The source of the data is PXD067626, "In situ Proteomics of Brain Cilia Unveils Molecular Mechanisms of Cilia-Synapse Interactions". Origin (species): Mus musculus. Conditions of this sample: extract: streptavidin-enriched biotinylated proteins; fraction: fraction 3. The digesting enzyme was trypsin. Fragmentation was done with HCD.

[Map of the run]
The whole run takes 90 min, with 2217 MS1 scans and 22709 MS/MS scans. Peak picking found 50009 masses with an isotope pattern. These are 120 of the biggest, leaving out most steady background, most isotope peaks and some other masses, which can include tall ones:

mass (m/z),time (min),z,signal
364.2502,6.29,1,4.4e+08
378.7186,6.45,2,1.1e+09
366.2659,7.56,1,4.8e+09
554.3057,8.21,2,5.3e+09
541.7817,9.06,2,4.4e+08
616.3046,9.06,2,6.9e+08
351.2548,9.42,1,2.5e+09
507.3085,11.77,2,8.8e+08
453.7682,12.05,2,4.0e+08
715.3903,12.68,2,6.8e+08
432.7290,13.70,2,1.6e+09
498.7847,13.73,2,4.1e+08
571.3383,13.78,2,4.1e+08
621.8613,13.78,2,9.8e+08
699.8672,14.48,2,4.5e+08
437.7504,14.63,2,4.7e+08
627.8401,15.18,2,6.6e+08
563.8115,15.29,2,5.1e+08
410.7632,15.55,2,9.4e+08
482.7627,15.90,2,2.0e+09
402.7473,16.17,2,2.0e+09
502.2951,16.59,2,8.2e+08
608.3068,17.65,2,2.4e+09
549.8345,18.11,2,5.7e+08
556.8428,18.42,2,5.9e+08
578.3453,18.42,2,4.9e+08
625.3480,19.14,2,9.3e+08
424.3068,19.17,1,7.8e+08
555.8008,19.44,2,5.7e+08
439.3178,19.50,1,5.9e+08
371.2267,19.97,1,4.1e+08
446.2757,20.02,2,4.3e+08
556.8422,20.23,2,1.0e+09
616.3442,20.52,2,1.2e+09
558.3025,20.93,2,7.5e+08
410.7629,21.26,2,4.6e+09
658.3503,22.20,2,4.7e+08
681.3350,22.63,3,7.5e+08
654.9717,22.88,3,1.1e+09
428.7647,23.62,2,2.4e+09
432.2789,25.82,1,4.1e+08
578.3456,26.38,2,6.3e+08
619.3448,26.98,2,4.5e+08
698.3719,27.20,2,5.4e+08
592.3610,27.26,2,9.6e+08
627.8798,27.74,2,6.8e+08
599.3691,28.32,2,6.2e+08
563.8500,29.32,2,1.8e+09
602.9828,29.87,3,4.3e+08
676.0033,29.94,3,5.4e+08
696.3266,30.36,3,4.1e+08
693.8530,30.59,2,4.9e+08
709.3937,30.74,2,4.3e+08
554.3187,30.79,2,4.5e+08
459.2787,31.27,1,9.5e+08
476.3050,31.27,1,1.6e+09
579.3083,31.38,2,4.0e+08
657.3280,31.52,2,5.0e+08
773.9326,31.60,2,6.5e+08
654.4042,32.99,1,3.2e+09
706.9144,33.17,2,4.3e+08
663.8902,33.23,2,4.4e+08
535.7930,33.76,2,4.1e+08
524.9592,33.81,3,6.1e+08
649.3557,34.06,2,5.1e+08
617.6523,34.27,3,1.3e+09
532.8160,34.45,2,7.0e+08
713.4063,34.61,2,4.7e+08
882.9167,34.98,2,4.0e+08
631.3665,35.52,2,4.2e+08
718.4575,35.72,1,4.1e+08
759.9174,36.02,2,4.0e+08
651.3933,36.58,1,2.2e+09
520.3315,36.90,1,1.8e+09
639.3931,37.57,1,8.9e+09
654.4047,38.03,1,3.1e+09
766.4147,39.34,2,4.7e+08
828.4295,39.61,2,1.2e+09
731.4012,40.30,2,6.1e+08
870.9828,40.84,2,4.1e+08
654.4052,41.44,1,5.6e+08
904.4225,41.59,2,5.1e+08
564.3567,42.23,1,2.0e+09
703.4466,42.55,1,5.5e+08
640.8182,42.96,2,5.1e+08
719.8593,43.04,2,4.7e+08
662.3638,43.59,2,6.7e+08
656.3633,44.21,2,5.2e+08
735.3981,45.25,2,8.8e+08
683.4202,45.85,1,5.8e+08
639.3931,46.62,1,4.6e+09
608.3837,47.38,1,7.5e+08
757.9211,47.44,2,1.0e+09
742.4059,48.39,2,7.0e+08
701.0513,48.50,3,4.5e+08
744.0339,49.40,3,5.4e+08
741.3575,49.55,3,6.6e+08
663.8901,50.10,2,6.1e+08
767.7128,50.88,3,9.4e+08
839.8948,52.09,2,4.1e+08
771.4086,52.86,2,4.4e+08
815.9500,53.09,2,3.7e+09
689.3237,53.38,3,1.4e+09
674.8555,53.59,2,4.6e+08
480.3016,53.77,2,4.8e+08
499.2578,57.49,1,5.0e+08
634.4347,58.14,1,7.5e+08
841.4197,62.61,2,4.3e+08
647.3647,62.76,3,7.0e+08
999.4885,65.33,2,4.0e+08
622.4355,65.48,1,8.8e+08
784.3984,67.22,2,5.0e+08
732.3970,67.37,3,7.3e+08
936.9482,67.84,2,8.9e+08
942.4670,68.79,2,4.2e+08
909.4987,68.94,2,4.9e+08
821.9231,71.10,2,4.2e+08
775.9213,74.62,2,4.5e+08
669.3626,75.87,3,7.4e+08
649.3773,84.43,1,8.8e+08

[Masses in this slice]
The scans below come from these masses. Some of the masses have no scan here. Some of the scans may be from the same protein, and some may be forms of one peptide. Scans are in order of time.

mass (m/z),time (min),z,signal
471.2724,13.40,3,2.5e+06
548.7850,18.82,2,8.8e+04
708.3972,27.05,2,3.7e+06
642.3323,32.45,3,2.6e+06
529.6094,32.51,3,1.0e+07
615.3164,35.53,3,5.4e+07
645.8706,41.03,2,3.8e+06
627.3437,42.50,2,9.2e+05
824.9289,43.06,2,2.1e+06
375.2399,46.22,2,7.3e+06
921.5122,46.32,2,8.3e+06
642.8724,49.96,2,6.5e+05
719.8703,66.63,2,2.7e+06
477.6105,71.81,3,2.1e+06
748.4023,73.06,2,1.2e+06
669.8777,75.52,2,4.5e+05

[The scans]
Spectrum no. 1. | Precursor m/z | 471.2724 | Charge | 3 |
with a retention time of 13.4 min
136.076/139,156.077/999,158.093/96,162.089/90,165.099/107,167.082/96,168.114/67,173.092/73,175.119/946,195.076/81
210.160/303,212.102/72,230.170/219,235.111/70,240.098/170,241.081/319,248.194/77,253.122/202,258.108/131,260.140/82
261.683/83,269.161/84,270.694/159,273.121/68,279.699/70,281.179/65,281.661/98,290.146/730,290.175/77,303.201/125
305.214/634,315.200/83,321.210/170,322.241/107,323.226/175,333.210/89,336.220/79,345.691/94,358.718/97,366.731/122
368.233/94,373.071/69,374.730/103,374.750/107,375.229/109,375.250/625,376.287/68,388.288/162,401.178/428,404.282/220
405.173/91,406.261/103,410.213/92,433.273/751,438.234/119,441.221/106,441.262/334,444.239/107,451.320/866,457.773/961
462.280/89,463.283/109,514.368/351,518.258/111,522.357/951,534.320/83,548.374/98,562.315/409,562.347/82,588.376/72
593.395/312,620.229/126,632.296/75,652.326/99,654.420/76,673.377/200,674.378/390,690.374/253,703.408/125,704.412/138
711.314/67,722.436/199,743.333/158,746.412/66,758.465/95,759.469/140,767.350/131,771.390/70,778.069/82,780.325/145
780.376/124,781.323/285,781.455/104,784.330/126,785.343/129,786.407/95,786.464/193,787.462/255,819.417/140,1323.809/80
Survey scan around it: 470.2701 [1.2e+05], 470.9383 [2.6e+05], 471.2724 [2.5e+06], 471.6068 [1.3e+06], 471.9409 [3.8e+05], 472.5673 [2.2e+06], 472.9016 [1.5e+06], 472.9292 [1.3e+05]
Best hit: (tmtpro)-QEQEAAK(tmtpro) [99%]
Fragment annotation:
451.320 → y1 +K(tmtpro)
522.357 → y2 +A
261.683 → y2++
593.395 → y3 +A
722.436 → y4 +E
433.273 → b1 +(tmtpro)-Q
562.315 → b2 +E
690.374 → b3 +Q
819.417 → b4 +E
534.320 → a2
305.214 → tag ion

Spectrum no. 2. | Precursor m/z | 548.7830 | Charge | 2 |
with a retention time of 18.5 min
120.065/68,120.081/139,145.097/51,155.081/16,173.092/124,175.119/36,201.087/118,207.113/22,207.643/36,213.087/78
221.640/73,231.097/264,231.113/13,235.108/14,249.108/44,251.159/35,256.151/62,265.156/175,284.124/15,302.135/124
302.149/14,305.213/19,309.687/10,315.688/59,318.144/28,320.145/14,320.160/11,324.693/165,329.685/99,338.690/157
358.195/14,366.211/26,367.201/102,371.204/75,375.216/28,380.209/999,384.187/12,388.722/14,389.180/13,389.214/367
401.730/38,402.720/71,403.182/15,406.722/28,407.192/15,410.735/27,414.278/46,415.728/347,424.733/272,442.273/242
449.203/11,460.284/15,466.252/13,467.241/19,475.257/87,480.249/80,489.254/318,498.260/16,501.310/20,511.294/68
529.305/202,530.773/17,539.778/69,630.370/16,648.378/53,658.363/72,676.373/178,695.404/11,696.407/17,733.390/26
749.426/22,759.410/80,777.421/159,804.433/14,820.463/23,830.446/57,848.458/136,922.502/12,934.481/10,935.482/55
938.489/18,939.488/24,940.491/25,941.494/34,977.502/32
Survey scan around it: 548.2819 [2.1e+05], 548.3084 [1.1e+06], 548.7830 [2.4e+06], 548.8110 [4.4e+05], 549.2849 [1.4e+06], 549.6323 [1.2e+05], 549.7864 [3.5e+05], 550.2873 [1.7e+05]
Best hit: (tmtpro)-HSFTAET [98%]
Fragment annotation:
120.065 → y1 +T
249.108 → y2 +E
320.145 → y3 +A
442.273 → b1 +(tmtpro)-H
529.305 → b2 +S
676.373 → b3 +F
777.421 → b4 +T
389.214 → b4++
848.458 → b5 +A
424.733 → b5++
977.502 → b6 +E
489.254 → b6++
231.097 → y2-H2O
302.135 → y3-H2O
403.182 → y4-H2O
511.294 → b2-H2O
658.363 → b3-H2O
759.410 → b4-H2O
380.209 → b4-H2O++
830.446 → b5-H2O
415.728 → b5-H2O++
480.249 → b6-H2O++
414.278 → a1
501.310 → a2
648.378 → a3
749.426 → a4
820.463 → a5
539.778 → p-H2O++
145.097 → internal TA-CO
155.081 → internal TA-H2O
173.092 → internal TA
201.087 → internal AE
207.113 → internal SF-CO
235.108 → internal SF
302.149 → internal FTA-H2O
320.160 → internal FTA
407.192 → internal SFTA
449.203 → internal FTAE
120.081 → imm(F)
305.213 → tag ion

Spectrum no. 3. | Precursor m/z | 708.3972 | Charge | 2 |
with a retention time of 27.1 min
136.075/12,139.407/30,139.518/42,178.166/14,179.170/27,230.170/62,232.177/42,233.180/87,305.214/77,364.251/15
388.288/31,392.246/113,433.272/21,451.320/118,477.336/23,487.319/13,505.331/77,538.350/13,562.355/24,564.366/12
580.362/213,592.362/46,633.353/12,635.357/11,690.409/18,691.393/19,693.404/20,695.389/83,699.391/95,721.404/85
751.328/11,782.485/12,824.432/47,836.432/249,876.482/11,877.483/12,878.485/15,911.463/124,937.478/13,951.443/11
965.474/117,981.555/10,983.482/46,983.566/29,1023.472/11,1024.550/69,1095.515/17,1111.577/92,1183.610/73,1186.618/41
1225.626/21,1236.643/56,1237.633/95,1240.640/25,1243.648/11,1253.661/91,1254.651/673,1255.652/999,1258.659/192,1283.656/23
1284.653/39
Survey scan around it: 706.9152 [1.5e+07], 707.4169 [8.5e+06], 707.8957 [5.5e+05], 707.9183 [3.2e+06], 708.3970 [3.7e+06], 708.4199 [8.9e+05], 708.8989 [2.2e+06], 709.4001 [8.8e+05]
Best hit: (tmtpro)-SLSEDEK(tmtpro) [99%]
Fragment annotation:
451.320 → y1 +K(tmtpro)
580.362 → y2 +E
695.389 → y3 +D
824.432 → y4 +E
911.463 → y5 +S
1024.550 → y6 +L
392.246 → b1 +(tmtpro)-S
505.331 → b2 +L
592.362 → b3 +S
721.404 → b4 +E
836.432 → b5 +D
965.474 → b6 +E
562.355 → y2-H2O
487.319 → b2-H2O
364.251 → a1
477.336 → a2
564.366 → a3
937.478 → a6
699.391 → p-H2O++
305.214 → tag ion

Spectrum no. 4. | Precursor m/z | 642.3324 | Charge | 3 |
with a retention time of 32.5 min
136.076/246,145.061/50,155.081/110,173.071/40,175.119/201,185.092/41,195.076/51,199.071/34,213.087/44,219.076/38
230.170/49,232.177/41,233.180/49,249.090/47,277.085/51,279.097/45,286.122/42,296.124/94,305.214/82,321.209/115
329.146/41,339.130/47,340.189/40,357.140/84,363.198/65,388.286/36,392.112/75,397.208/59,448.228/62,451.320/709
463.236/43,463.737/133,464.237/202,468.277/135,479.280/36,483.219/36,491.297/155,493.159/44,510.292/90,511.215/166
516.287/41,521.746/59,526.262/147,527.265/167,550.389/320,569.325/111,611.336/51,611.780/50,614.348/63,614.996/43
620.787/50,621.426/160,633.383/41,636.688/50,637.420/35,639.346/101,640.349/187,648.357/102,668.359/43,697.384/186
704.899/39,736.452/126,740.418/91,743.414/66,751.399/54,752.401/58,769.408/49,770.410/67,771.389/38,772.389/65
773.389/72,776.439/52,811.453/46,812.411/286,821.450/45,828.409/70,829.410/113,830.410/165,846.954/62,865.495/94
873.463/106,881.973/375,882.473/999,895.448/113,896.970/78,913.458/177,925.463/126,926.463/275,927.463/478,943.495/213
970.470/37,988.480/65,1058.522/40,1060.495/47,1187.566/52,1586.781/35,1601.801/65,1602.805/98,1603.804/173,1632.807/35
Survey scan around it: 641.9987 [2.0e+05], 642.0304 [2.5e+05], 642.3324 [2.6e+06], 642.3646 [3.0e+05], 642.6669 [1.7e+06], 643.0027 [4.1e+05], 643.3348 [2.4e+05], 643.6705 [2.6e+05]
Best hit: (tmtpro)-YTQDTM(ox)EDAVK(tmtpro) [99%]
Fragment annotation:
451.320 → y1 +K(tmtpro)
550.389 → y2 +V
621.426 → y3 +A
736.452 → y4 +D
865.495 → y5 +E
468.277 → b1 +(tmtpro)-Y
569.325 → b2 +T
697.384 → b3 +Q
812.411 → b4 +D
913.458 → b5 +T
1060.495 → b6 +M(ox)
895.448 → b5-H2O
392.112 → internal M(ox)ED
493.159 → internal DTM(ox)E
136.076 → imm(Y)
305.214 → tag ion

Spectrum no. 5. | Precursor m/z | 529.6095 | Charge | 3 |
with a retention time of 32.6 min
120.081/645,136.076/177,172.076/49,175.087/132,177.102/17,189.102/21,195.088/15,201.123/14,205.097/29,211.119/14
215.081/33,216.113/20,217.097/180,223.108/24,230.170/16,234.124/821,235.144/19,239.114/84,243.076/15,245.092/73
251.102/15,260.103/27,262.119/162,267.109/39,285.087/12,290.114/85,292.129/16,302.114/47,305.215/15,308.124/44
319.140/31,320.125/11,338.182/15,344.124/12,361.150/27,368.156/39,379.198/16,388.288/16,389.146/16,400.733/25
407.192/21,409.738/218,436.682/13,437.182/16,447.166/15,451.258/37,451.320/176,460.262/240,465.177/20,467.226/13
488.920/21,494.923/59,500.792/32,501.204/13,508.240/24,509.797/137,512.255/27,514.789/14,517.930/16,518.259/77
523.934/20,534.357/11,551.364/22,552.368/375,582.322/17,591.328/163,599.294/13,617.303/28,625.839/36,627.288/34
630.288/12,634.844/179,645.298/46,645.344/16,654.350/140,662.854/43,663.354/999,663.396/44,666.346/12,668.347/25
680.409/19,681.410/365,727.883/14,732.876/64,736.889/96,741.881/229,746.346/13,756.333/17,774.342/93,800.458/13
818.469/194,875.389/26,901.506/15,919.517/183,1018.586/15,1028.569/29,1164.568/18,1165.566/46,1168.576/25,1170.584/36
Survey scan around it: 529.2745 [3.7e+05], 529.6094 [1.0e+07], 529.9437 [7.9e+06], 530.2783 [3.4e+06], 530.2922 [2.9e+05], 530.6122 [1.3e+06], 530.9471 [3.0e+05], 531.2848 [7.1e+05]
Best hit: NFGSYVTHETK(tmtpro) [99%]
Fragment annotation:
451.320 → y1 +K(tmtpro)
552.368 → y2 +T
681.410 → y3 +E
818.469 → y4 +H
409.738 → y4++
919.517 → y5 +T
460.262 → y5++
1018.586 → y6 +V
509.797 → y6++
591.328 → y7++ +Y
634.844 → y8++ +S
663.354 → y9++ +G
736.889 → y10++ +F
262.119 → b2 +NF
319.140 → b3 +G
534.357 → y2-H2O
663.396 → y3-H2O
800.458 → y4-H2O
400.733 → y4-H2O++
901.506 → y5-H2O
451.258 → y5-H2O++
500.792 → y6-H2O++
582.322 → y7-H2O++
625.839 → y8-H2O++
654.350 → y9-H2O++
727.883 → y10-H2O++
245.092 → b2-NH3
302.114 → b3-NH3
389.146 → b4-NH3
234.124 → a2
523.934 → p-NH3+++
177.102 → internal FG-CO
201.123 → internal VT
205.097 → internal FG
211.119 → internal TH-CO
223.108 → internal SY-CO
239.114 → internal TH
251.102 → internal SY
267.109 → internal HE
290.114 → internal GSY-H2O
292.129 → internal FGS
308.124 → internal GSY
338.182 → internal VTH
368.156 → internal THE
407.192 → internal GSYV
467.226 → internal VTHE
120.081 → imm(F)
136.076 → imm(Y)
305.215 → tag ion

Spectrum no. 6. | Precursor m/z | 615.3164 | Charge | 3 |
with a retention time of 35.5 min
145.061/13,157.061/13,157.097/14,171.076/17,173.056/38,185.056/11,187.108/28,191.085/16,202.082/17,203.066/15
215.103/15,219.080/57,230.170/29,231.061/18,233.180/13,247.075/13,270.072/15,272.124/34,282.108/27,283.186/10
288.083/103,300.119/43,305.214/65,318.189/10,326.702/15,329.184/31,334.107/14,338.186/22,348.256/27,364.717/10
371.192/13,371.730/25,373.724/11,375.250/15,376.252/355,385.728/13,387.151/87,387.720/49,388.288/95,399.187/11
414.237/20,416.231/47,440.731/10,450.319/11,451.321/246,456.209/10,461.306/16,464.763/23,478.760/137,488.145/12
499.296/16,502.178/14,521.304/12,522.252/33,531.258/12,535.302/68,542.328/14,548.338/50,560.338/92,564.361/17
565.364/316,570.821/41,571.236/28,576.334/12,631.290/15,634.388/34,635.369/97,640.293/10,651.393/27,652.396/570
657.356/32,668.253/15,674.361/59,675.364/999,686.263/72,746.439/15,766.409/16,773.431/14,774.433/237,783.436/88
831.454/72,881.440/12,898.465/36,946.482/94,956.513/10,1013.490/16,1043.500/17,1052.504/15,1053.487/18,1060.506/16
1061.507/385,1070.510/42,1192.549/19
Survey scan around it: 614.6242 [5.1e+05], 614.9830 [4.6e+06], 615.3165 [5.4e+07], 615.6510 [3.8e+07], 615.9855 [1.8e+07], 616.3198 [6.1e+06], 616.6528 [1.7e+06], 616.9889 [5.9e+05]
Best hit: (tmtpro)-APSDVGDDMSNK(tmtpro) [99%]
Fragment annotation:
451.321 → y1 +K(tmtpro)
565.364 → y2 +N
283.186 → y2++
652.396 → y3 +S
326.702 → y3++
783.436 → y4 +M
898.465 → y5 +D
1013.490 → y6 +D
1070.510 → y7 +G
376.252 → b1 +(tmtpro)-A
560.338 → b3 +PS
675.364 → b4 +D
774.433 → b5 +V
831.454 → b6 +G
946.482 → b7 +D
1061.507 → b8 +D
1192.549 → b9 +M
548.338 → y2-NH3
634.388 → y3-H2O
635.369 → y3-NH3
318.189 → y3-NH3++
766.409 → y4-NH3
881.440 → y5-NH3
440.731 → y5-H2O++
1052.504 → y7-H2O
1053.487 → y7-NH3
542.328 → b3-H2O
657.356 → b4-H2O
1043.500 → b8-H2O
348.256 → a1
746.439 → a5
145.061 → internal GD-CO
157.097 → internal VG
173.056 → internal GD
185.056 → internal SD-H2O
187.108 → internal DV-CO
191.085 → internal MS-CO
202.082 → internal SN
203.066 → internal SD
215.103 → internal DV
219.080 → internal MS
231.061 → internal DD
247.075 → internal DM
272.124 → internal DVG
282.108 → internal PSD-H2O
288.083 → internal GDD
300.119 → internal PSD
334.107 → internal DMS
387.151 → internal DVGD
399.187 → internal PSDV
456.209 → internal PSDVG
571.236 → internal PSDVGD
305.214 → tag ion

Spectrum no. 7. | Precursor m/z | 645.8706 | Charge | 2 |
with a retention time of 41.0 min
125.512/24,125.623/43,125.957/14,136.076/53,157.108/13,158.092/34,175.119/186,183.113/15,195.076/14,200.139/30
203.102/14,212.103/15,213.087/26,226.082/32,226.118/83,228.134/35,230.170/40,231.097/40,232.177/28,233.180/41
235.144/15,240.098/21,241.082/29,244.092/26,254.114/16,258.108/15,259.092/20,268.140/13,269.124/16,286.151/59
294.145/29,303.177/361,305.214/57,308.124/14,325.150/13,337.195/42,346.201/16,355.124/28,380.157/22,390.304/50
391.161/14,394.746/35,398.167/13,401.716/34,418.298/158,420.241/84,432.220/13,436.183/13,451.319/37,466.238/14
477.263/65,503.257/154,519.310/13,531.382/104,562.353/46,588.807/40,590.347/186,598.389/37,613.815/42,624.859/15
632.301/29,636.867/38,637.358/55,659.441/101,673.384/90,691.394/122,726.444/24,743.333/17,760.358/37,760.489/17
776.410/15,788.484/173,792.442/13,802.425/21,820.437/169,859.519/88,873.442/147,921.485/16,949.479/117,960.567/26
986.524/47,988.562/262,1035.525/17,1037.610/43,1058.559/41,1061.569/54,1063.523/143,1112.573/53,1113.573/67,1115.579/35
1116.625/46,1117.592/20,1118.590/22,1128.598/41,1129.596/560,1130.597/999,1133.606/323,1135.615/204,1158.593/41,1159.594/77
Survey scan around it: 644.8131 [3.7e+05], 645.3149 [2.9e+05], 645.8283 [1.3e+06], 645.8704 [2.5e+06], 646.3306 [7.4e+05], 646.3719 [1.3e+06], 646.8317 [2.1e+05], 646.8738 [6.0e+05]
Best hit: (tmtpro)-LLQEAEQR [99%]
Fragment annotation:
175.119 → y1 +R
303.177 → y2 +Q
432.220 → y3 +E
503.257 → y4 +A
632.301 → y5 +E
760.358 → y6 +Q
873.442 → y7 +L
418.298 → b1 +(tmtpro)-L
531.382 → b2 +L
659.441 → b3 +Q
788.484 → b4 +E
859.519 → b5 +A
988.562 → b6 +E
1116.625 → b7 +Q
157.108 → y1-H2O
158.092 → y1-NH3
286.151 → y2-NH3
743.333 → y6-NH3
390.304 → a1
760.489 → a4
960.567 → a6
636.867 → p-H2O++
637.358 → p-NH3++
305.214 → tag ion

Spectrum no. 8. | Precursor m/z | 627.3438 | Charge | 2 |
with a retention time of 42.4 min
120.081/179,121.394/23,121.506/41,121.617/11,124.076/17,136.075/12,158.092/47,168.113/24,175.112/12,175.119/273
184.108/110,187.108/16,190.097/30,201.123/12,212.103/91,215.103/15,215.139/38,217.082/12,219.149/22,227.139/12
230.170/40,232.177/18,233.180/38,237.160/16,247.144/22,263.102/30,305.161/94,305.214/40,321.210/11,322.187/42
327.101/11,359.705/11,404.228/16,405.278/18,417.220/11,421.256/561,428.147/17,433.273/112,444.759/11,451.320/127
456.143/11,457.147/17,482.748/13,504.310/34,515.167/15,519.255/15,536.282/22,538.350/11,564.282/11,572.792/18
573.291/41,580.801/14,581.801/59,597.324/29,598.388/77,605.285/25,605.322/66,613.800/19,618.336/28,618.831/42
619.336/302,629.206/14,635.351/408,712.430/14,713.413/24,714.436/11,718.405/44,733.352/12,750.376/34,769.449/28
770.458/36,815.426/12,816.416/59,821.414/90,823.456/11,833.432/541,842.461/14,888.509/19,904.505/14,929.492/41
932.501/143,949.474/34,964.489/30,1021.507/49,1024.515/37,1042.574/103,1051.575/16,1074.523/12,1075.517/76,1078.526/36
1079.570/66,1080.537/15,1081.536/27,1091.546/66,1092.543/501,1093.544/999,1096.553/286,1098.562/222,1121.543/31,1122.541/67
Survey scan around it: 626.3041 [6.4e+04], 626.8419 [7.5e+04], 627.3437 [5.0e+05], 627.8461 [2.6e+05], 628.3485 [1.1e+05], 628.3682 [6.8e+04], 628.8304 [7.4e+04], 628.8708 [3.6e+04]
Best hit: (tmtpro)-QADVDVFR [99%]
Fragment annotation:
175.119 → y1 +R
322.187 → y2 +F
421.256 → y3 +V
536.282 → y4 +D
635.351 → y5 +V
750.376 → y6 +D
821.414 → y7 +A
433.273 → b1 +(tmtpro)-Q
504.310 → b2 +A
619.336 → b3 +D
718.405 → b4 +V
833.432 → b5 +D
932.501 → b6 +V
1079.570 → b7 +F
158.092 → y1-NH3
305.161 → y2-NH3
404.228 → y3-NH3
519.255 → y4-NH3
733.352 → y6-NH3
815.426 → b5-H2O
405.278 → a1
904.505 → a6
1051.575 → a7
618.336 → p-H2O++
618.831 → p-NH3++
187.108 → internal DV-CO
215.103 → internal DV
219.149 → internal VF-CO
247.144 → internal VF
120.081 → imm(F)
305.214 → tag ion

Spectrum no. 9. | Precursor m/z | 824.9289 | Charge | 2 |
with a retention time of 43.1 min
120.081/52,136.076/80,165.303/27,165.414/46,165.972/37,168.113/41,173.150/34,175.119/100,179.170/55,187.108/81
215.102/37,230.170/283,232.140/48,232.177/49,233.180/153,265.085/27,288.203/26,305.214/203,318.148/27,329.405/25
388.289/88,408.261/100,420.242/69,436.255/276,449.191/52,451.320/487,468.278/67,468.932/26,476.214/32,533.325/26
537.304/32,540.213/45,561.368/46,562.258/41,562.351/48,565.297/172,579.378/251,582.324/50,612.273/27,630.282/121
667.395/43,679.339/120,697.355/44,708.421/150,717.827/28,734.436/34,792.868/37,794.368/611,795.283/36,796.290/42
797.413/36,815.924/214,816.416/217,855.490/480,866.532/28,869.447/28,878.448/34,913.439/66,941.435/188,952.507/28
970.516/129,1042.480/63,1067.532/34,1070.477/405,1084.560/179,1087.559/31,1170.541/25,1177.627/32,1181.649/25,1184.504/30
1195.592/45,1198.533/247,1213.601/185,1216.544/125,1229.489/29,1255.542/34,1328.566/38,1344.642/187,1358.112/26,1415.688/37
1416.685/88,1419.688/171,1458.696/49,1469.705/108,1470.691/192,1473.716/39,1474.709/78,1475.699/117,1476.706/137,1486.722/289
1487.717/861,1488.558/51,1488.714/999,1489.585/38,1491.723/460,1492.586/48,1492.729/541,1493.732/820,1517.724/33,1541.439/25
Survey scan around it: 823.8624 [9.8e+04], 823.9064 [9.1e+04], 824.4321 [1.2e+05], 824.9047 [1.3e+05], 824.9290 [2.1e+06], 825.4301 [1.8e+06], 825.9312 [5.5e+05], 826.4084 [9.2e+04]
Best hit: (tmtpro)-MENDFEQK(tmtpro) [99%]
Fragment annotation:
451.320 → y1 +K(tmtpro)
579.378 → y2 +Q
708.421 → y3 +E
855.490 → y4 +F
970.516 → y5 +D
1084.560 → y6 +N
1213.601 → y7 +E
436.255 → b1 +(tmtpro)-M
565.297 → b2 +E
679.339 → b3 +N
794.368 → b4 +D
941.435 → b5 +F
1070.477 → b6 +E
1198.533 → b7 +Q
561.368 → y2-H2O
562.351 → y2-NH3
952.507 → y5-H2O
1067.532 → y6-NH3
1195.592 → y7-H2O
408.261 → a1
537.304 → a2
913.439 → a5
1042.480 → a6
1170.541 → a7
815.924 → p-H2O++
816.416 → p-NH3++
120.081 → imm(F)
305.214 → tag ion

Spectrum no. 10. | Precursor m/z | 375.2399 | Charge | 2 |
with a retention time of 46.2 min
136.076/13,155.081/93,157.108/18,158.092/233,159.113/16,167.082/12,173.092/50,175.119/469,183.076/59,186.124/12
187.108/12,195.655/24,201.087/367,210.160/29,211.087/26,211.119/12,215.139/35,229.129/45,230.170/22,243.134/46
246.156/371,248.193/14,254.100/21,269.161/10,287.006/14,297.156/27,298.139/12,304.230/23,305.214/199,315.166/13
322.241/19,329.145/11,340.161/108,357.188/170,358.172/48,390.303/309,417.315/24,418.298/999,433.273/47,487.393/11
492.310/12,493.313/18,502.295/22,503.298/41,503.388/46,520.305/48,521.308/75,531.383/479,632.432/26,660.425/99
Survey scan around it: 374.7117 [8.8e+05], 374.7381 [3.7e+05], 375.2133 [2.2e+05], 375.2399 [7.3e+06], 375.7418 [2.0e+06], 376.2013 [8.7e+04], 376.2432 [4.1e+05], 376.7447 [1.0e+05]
Best hit: not identified

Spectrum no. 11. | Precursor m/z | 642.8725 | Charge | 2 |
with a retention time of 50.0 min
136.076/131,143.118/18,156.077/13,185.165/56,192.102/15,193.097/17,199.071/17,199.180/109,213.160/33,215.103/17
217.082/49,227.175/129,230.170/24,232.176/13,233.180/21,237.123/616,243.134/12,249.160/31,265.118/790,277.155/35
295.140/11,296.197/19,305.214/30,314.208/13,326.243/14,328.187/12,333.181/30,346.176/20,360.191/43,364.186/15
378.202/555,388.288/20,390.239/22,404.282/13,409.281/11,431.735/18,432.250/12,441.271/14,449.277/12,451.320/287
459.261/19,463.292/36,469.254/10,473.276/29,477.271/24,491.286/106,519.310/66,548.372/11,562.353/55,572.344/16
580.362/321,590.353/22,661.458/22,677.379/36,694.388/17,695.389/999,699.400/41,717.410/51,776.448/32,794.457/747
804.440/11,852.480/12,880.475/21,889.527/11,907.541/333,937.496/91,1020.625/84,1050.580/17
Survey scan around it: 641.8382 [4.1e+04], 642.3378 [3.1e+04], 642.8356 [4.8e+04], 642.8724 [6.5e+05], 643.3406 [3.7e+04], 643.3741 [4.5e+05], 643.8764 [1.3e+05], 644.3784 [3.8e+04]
Best hit: TYLLVDEK(tmtpro) [99%]
Fragment annotation:
451.320 → y1 +K(tmtpro)
580.362 → y2 +E
695.389 → y3 +D
794.457 → y4 +V
907.541 → y5 +L
1020.625 → y6 +L
265.118 → b2 +TY
378.202 → b3 +L
491.286 → b4 +L
590.353 → b5 +V
562.353 → y2-H2O
677.379 → y3-H2O
776.448 → y4-H2O
889.527 → y5-H2O
360.191 → b3-H2O
473.276 → b4-H2O
572.344 → b5-H2O
237.123 → a2
463.292 → a4
185.165 → internal LV-CO
199.180 → internal LL-CO
213.160 → internal LV
215.103 → internal VD
227.175 → internal LL
249.160 → internal YL-CO
277.155 → internal YL
326.243 → internal LLV
328.187 → internal LVD
390.239 → internal YLL
441.271 → internal LLVD
136.076 → imm(Y)
305.214 → tag ion

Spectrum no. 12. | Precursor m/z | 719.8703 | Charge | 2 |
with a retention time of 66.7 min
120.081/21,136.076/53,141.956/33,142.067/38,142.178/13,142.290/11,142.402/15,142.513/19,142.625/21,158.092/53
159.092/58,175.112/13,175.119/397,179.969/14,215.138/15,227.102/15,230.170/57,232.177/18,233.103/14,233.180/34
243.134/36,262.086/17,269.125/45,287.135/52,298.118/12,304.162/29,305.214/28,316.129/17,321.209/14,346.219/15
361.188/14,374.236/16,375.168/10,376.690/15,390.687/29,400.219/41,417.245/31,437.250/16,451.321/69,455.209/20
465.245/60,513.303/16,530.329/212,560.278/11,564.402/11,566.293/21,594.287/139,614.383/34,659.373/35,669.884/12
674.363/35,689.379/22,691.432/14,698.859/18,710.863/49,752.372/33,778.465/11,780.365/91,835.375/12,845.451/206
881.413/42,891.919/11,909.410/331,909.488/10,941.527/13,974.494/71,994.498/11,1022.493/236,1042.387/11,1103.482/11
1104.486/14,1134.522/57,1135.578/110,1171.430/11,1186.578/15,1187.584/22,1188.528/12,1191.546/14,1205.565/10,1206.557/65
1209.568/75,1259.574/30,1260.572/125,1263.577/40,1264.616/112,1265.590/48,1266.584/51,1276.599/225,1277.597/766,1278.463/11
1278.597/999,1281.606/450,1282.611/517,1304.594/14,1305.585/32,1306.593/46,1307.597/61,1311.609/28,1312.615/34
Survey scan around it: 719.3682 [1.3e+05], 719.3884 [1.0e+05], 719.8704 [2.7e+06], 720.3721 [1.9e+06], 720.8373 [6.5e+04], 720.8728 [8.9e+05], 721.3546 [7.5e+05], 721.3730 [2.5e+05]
Best hit: (tmtpro)-C(cam)EWELLER [99%]
Fragment annotation:
175.119 → y1 +R
304.162 → y2 +E
417.245 → y3 +L
530.329 → y4 +L
659.373 → y5 +E
845.451 → y6 +W
974.494 → y7 +E
465.245 → b1 +(tmtpro)-C(cam)
594.287 → b2 +E
780.365 → b3 +W
909.410 → b4 +E
1022.493 → b5 +L
1135.578 → b6 +L
1264.616 → b7 +E
158.092 → y1-NH3
287.135 → y2-NH3
400.219 → y3-NH3
513.303 → y4-NH3
437.250 → a1
566.293 → a2
752.372 → a3
881.413 → a4
994.498 → a5
710.863 → p-H2O++
159.092 → imm(W)
305.214 → tag ion

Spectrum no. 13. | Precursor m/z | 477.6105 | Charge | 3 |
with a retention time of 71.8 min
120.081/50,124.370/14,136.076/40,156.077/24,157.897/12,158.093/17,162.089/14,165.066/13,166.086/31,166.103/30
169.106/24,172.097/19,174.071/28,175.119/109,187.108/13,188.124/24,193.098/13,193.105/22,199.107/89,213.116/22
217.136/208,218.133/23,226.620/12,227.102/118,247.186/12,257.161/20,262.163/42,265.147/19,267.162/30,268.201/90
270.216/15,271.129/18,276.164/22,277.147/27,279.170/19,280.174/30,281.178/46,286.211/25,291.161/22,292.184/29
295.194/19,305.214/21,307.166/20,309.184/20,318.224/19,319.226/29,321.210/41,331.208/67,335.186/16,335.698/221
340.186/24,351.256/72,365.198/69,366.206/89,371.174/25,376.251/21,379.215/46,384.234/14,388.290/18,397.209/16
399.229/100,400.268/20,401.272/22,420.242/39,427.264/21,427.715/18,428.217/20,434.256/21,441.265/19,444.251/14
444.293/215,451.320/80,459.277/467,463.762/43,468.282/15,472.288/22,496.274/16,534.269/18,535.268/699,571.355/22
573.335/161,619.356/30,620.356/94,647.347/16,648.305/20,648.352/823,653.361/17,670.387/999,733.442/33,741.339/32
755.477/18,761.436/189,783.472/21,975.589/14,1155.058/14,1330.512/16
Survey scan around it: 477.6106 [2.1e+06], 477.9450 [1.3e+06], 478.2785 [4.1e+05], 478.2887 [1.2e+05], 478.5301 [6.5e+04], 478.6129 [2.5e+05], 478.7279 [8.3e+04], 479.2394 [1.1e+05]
Best hit: (tmtpro)-DDILPELGVR [99%]
Fragment annotation:
175.119 → y1 +R
331.208 → y3 +GV
444.293 → y4 +L
573.335 → y5 +E
670.387 → y6 +P
335.698 → y6++
783.472 → y7 +L
420.242 → b1 +(tmtpro)-D
535.268 → b2 +D
648.352 → b3 +I
761.436 → b4 +L
158.093 → y1-NH3
257.161 → y2-NH3
427.264 → y4-NH3
653.361 → y6-NH3
620.356 → a3
733.442 → a4
199.107 → internal PE-CO
227.102 → internal PE
340.186 → internal LPE
397.209 → internal PELG
496.274 → internal PELGV
305.214 → tag ion

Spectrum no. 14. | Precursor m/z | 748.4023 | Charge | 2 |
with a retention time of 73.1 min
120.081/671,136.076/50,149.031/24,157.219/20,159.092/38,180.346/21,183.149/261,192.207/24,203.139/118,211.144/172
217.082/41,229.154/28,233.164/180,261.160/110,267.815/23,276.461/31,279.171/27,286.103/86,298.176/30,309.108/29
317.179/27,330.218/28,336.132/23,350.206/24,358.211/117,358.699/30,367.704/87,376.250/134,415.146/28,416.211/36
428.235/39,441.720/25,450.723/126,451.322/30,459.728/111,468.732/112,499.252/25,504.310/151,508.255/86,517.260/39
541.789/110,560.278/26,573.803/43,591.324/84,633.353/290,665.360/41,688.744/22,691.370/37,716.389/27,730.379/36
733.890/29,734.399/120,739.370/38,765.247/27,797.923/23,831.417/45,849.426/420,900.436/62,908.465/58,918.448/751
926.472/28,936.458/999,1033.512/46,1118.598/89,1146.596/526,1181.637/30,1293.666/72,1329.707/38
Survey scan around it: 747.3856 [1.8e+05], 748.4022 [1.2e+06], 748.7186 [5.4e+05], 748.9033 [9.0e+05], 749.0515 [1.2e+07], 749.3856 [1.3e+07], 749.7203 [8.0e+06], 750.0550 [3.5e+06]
Best hit: (tmtpro)-AQETDSPLFLA [99%]
Fragment annotation:
203.139 → y2 +LA
350.206 → y3 +F
376.250 → b1 +(tmtpro)-A
504.310 → b2 +Q
633.353 → b3 +E
734.399 → b4 +T
849.426 → b5 +D
936.458 → b6 +S
1033.512 → b7 +P
1146.596 → b8 +L
1293.666 → b9 +F
716.389 → b4-H2O
831.417 → b5-H2O
918.448 → b6-H2O
908.465 → a6
1118.598 → a8
183.149 → internal PL-CO
211.144 → internal PL
217.082 → internal TD
233.164 → internal LF-CO
261.160 → internal LF
298.176 → internal SPL
358.211 → internal PLF
120.081 → imm(F)

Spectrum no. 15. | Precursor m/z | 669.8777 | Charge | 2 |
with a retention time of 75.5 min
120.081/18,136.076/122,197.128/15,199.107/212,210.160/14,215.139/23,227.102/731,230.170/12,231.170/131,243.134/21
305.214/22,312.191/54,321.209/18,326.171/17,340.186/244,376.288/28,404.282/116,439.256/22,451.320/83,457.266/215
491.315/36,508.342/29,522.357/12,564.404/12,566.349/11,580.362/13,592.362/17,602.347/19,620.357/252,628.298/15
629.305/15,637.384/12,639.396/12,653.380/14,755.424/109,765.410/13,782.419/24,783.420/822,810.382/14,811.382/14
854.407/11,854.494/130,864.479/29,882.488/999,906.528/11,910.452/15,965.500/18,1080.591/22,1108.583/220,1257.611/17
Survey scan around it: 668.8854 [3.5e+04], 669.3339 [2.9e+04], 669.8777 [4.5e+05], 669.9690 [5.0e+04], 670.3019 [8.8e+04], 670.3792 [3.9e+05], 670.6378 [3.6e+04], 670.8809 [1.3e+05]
Best hit: (tmtpro)-VSEYVPEIV [99%]
Fragment annotation:
231.170 → y2 +IV
457.266 → y4 +PE
404.282 → b1 +(tmtpro)-V
491.315 → b2 +S
620.357 → b3 +E
783.420 → b4 +Y
882.488 → b5 +V
1108.583 → b7 +PE
439.256 → y4-H2O
602.347 → b3-H2O
765.410 → b4-H2O
864.479 → b5-H2O
376.288 → a1
592.362 → a3
755.424 → a4
854.494 → a5
1080.591 → a7
197.128 → internal VP
199.107 → internal PE-CO
215.139 → internal EI-CO
227.102 → internal PE
243.134 → internal EI
326.171 → internal VPE
340.186 → internal PEI
136.076 → imm(Y)
305.214 → tag ion

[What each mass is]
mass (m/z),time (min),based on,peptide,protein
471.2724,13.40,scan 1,(tmtpro)-QEQEAAK(tmtpro),Cars1
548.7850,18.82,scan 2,(tmtpro)-HSFTAET,Hectd1 (or a close relative)
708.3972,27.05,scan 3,(tmtpro)-SLSEDEK(tmtpro),Hectd1
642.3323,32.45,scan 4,(tmtpro)-YTQDTM(ox)EDAVK(tmtpro),Vwa5a
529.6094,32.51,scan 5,NFGSYVTHETK(tmtpro),Dynll1 (or a close relative)
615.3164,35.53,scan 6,(tmtpro)-APSDVGDDMSNK(tmtpro),Sdc4
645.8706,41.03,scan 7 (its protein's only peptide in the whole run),(tmtpro)-LLQEAEQR,Cog4 (rests on one peptide)
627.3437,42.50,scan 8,(tmtpro)-QADVDVFR,Cars1
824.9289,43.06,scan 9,(tmtpro)-MENDFEQK(tmtpro),Diaph1
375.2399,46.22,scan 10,not assigned,-
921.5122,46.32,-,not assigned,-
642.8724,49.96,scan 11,TYLLVDEK(tmtpro),Xpo4
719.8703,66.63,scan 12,(tmtpro)-C(cam)EWELLER,Vwa5a
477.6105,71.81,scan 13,(tmtpro)-DDILPELGVR,Cars1
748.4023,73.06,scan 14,(tmtpro)-AQETDSPLFLA,Xpo4
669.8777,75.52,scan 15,(tmtpro)-VSEYVPEIV,Cars1

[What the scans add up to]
- Scans 1, 8, 13 and 15: 4 peptides of Cysteine--tRNA ligase, cytoplasmic (Cars1, Q9ER72). These scans cover residues 45-52, 324-332, 702-711 and 756-762 of its 831 residues.
- Scans 2 and 3: 2 peptides of E3 ubiquitin-protein ligase HECTD1 (Hectd1, Q69ZR2). These scans cover residues 799-805 and 2383-2389 of its 2618 residues. 1 of the peptides could also come from a close relative.
- Scans 4 and 12: 2 peptides of von Willebrand factor A domain-containing protein 5A (Vwa5a, Q99KC8). These scans cover residues 345-355 and 750-757 of its 793 residues.
- Scans 11 and 14: 2 peptides of Exportin-4 (Xpo4, Q9ESJ0). These scans cover residues 648-655 and 1039-1049 of its 1151 residues.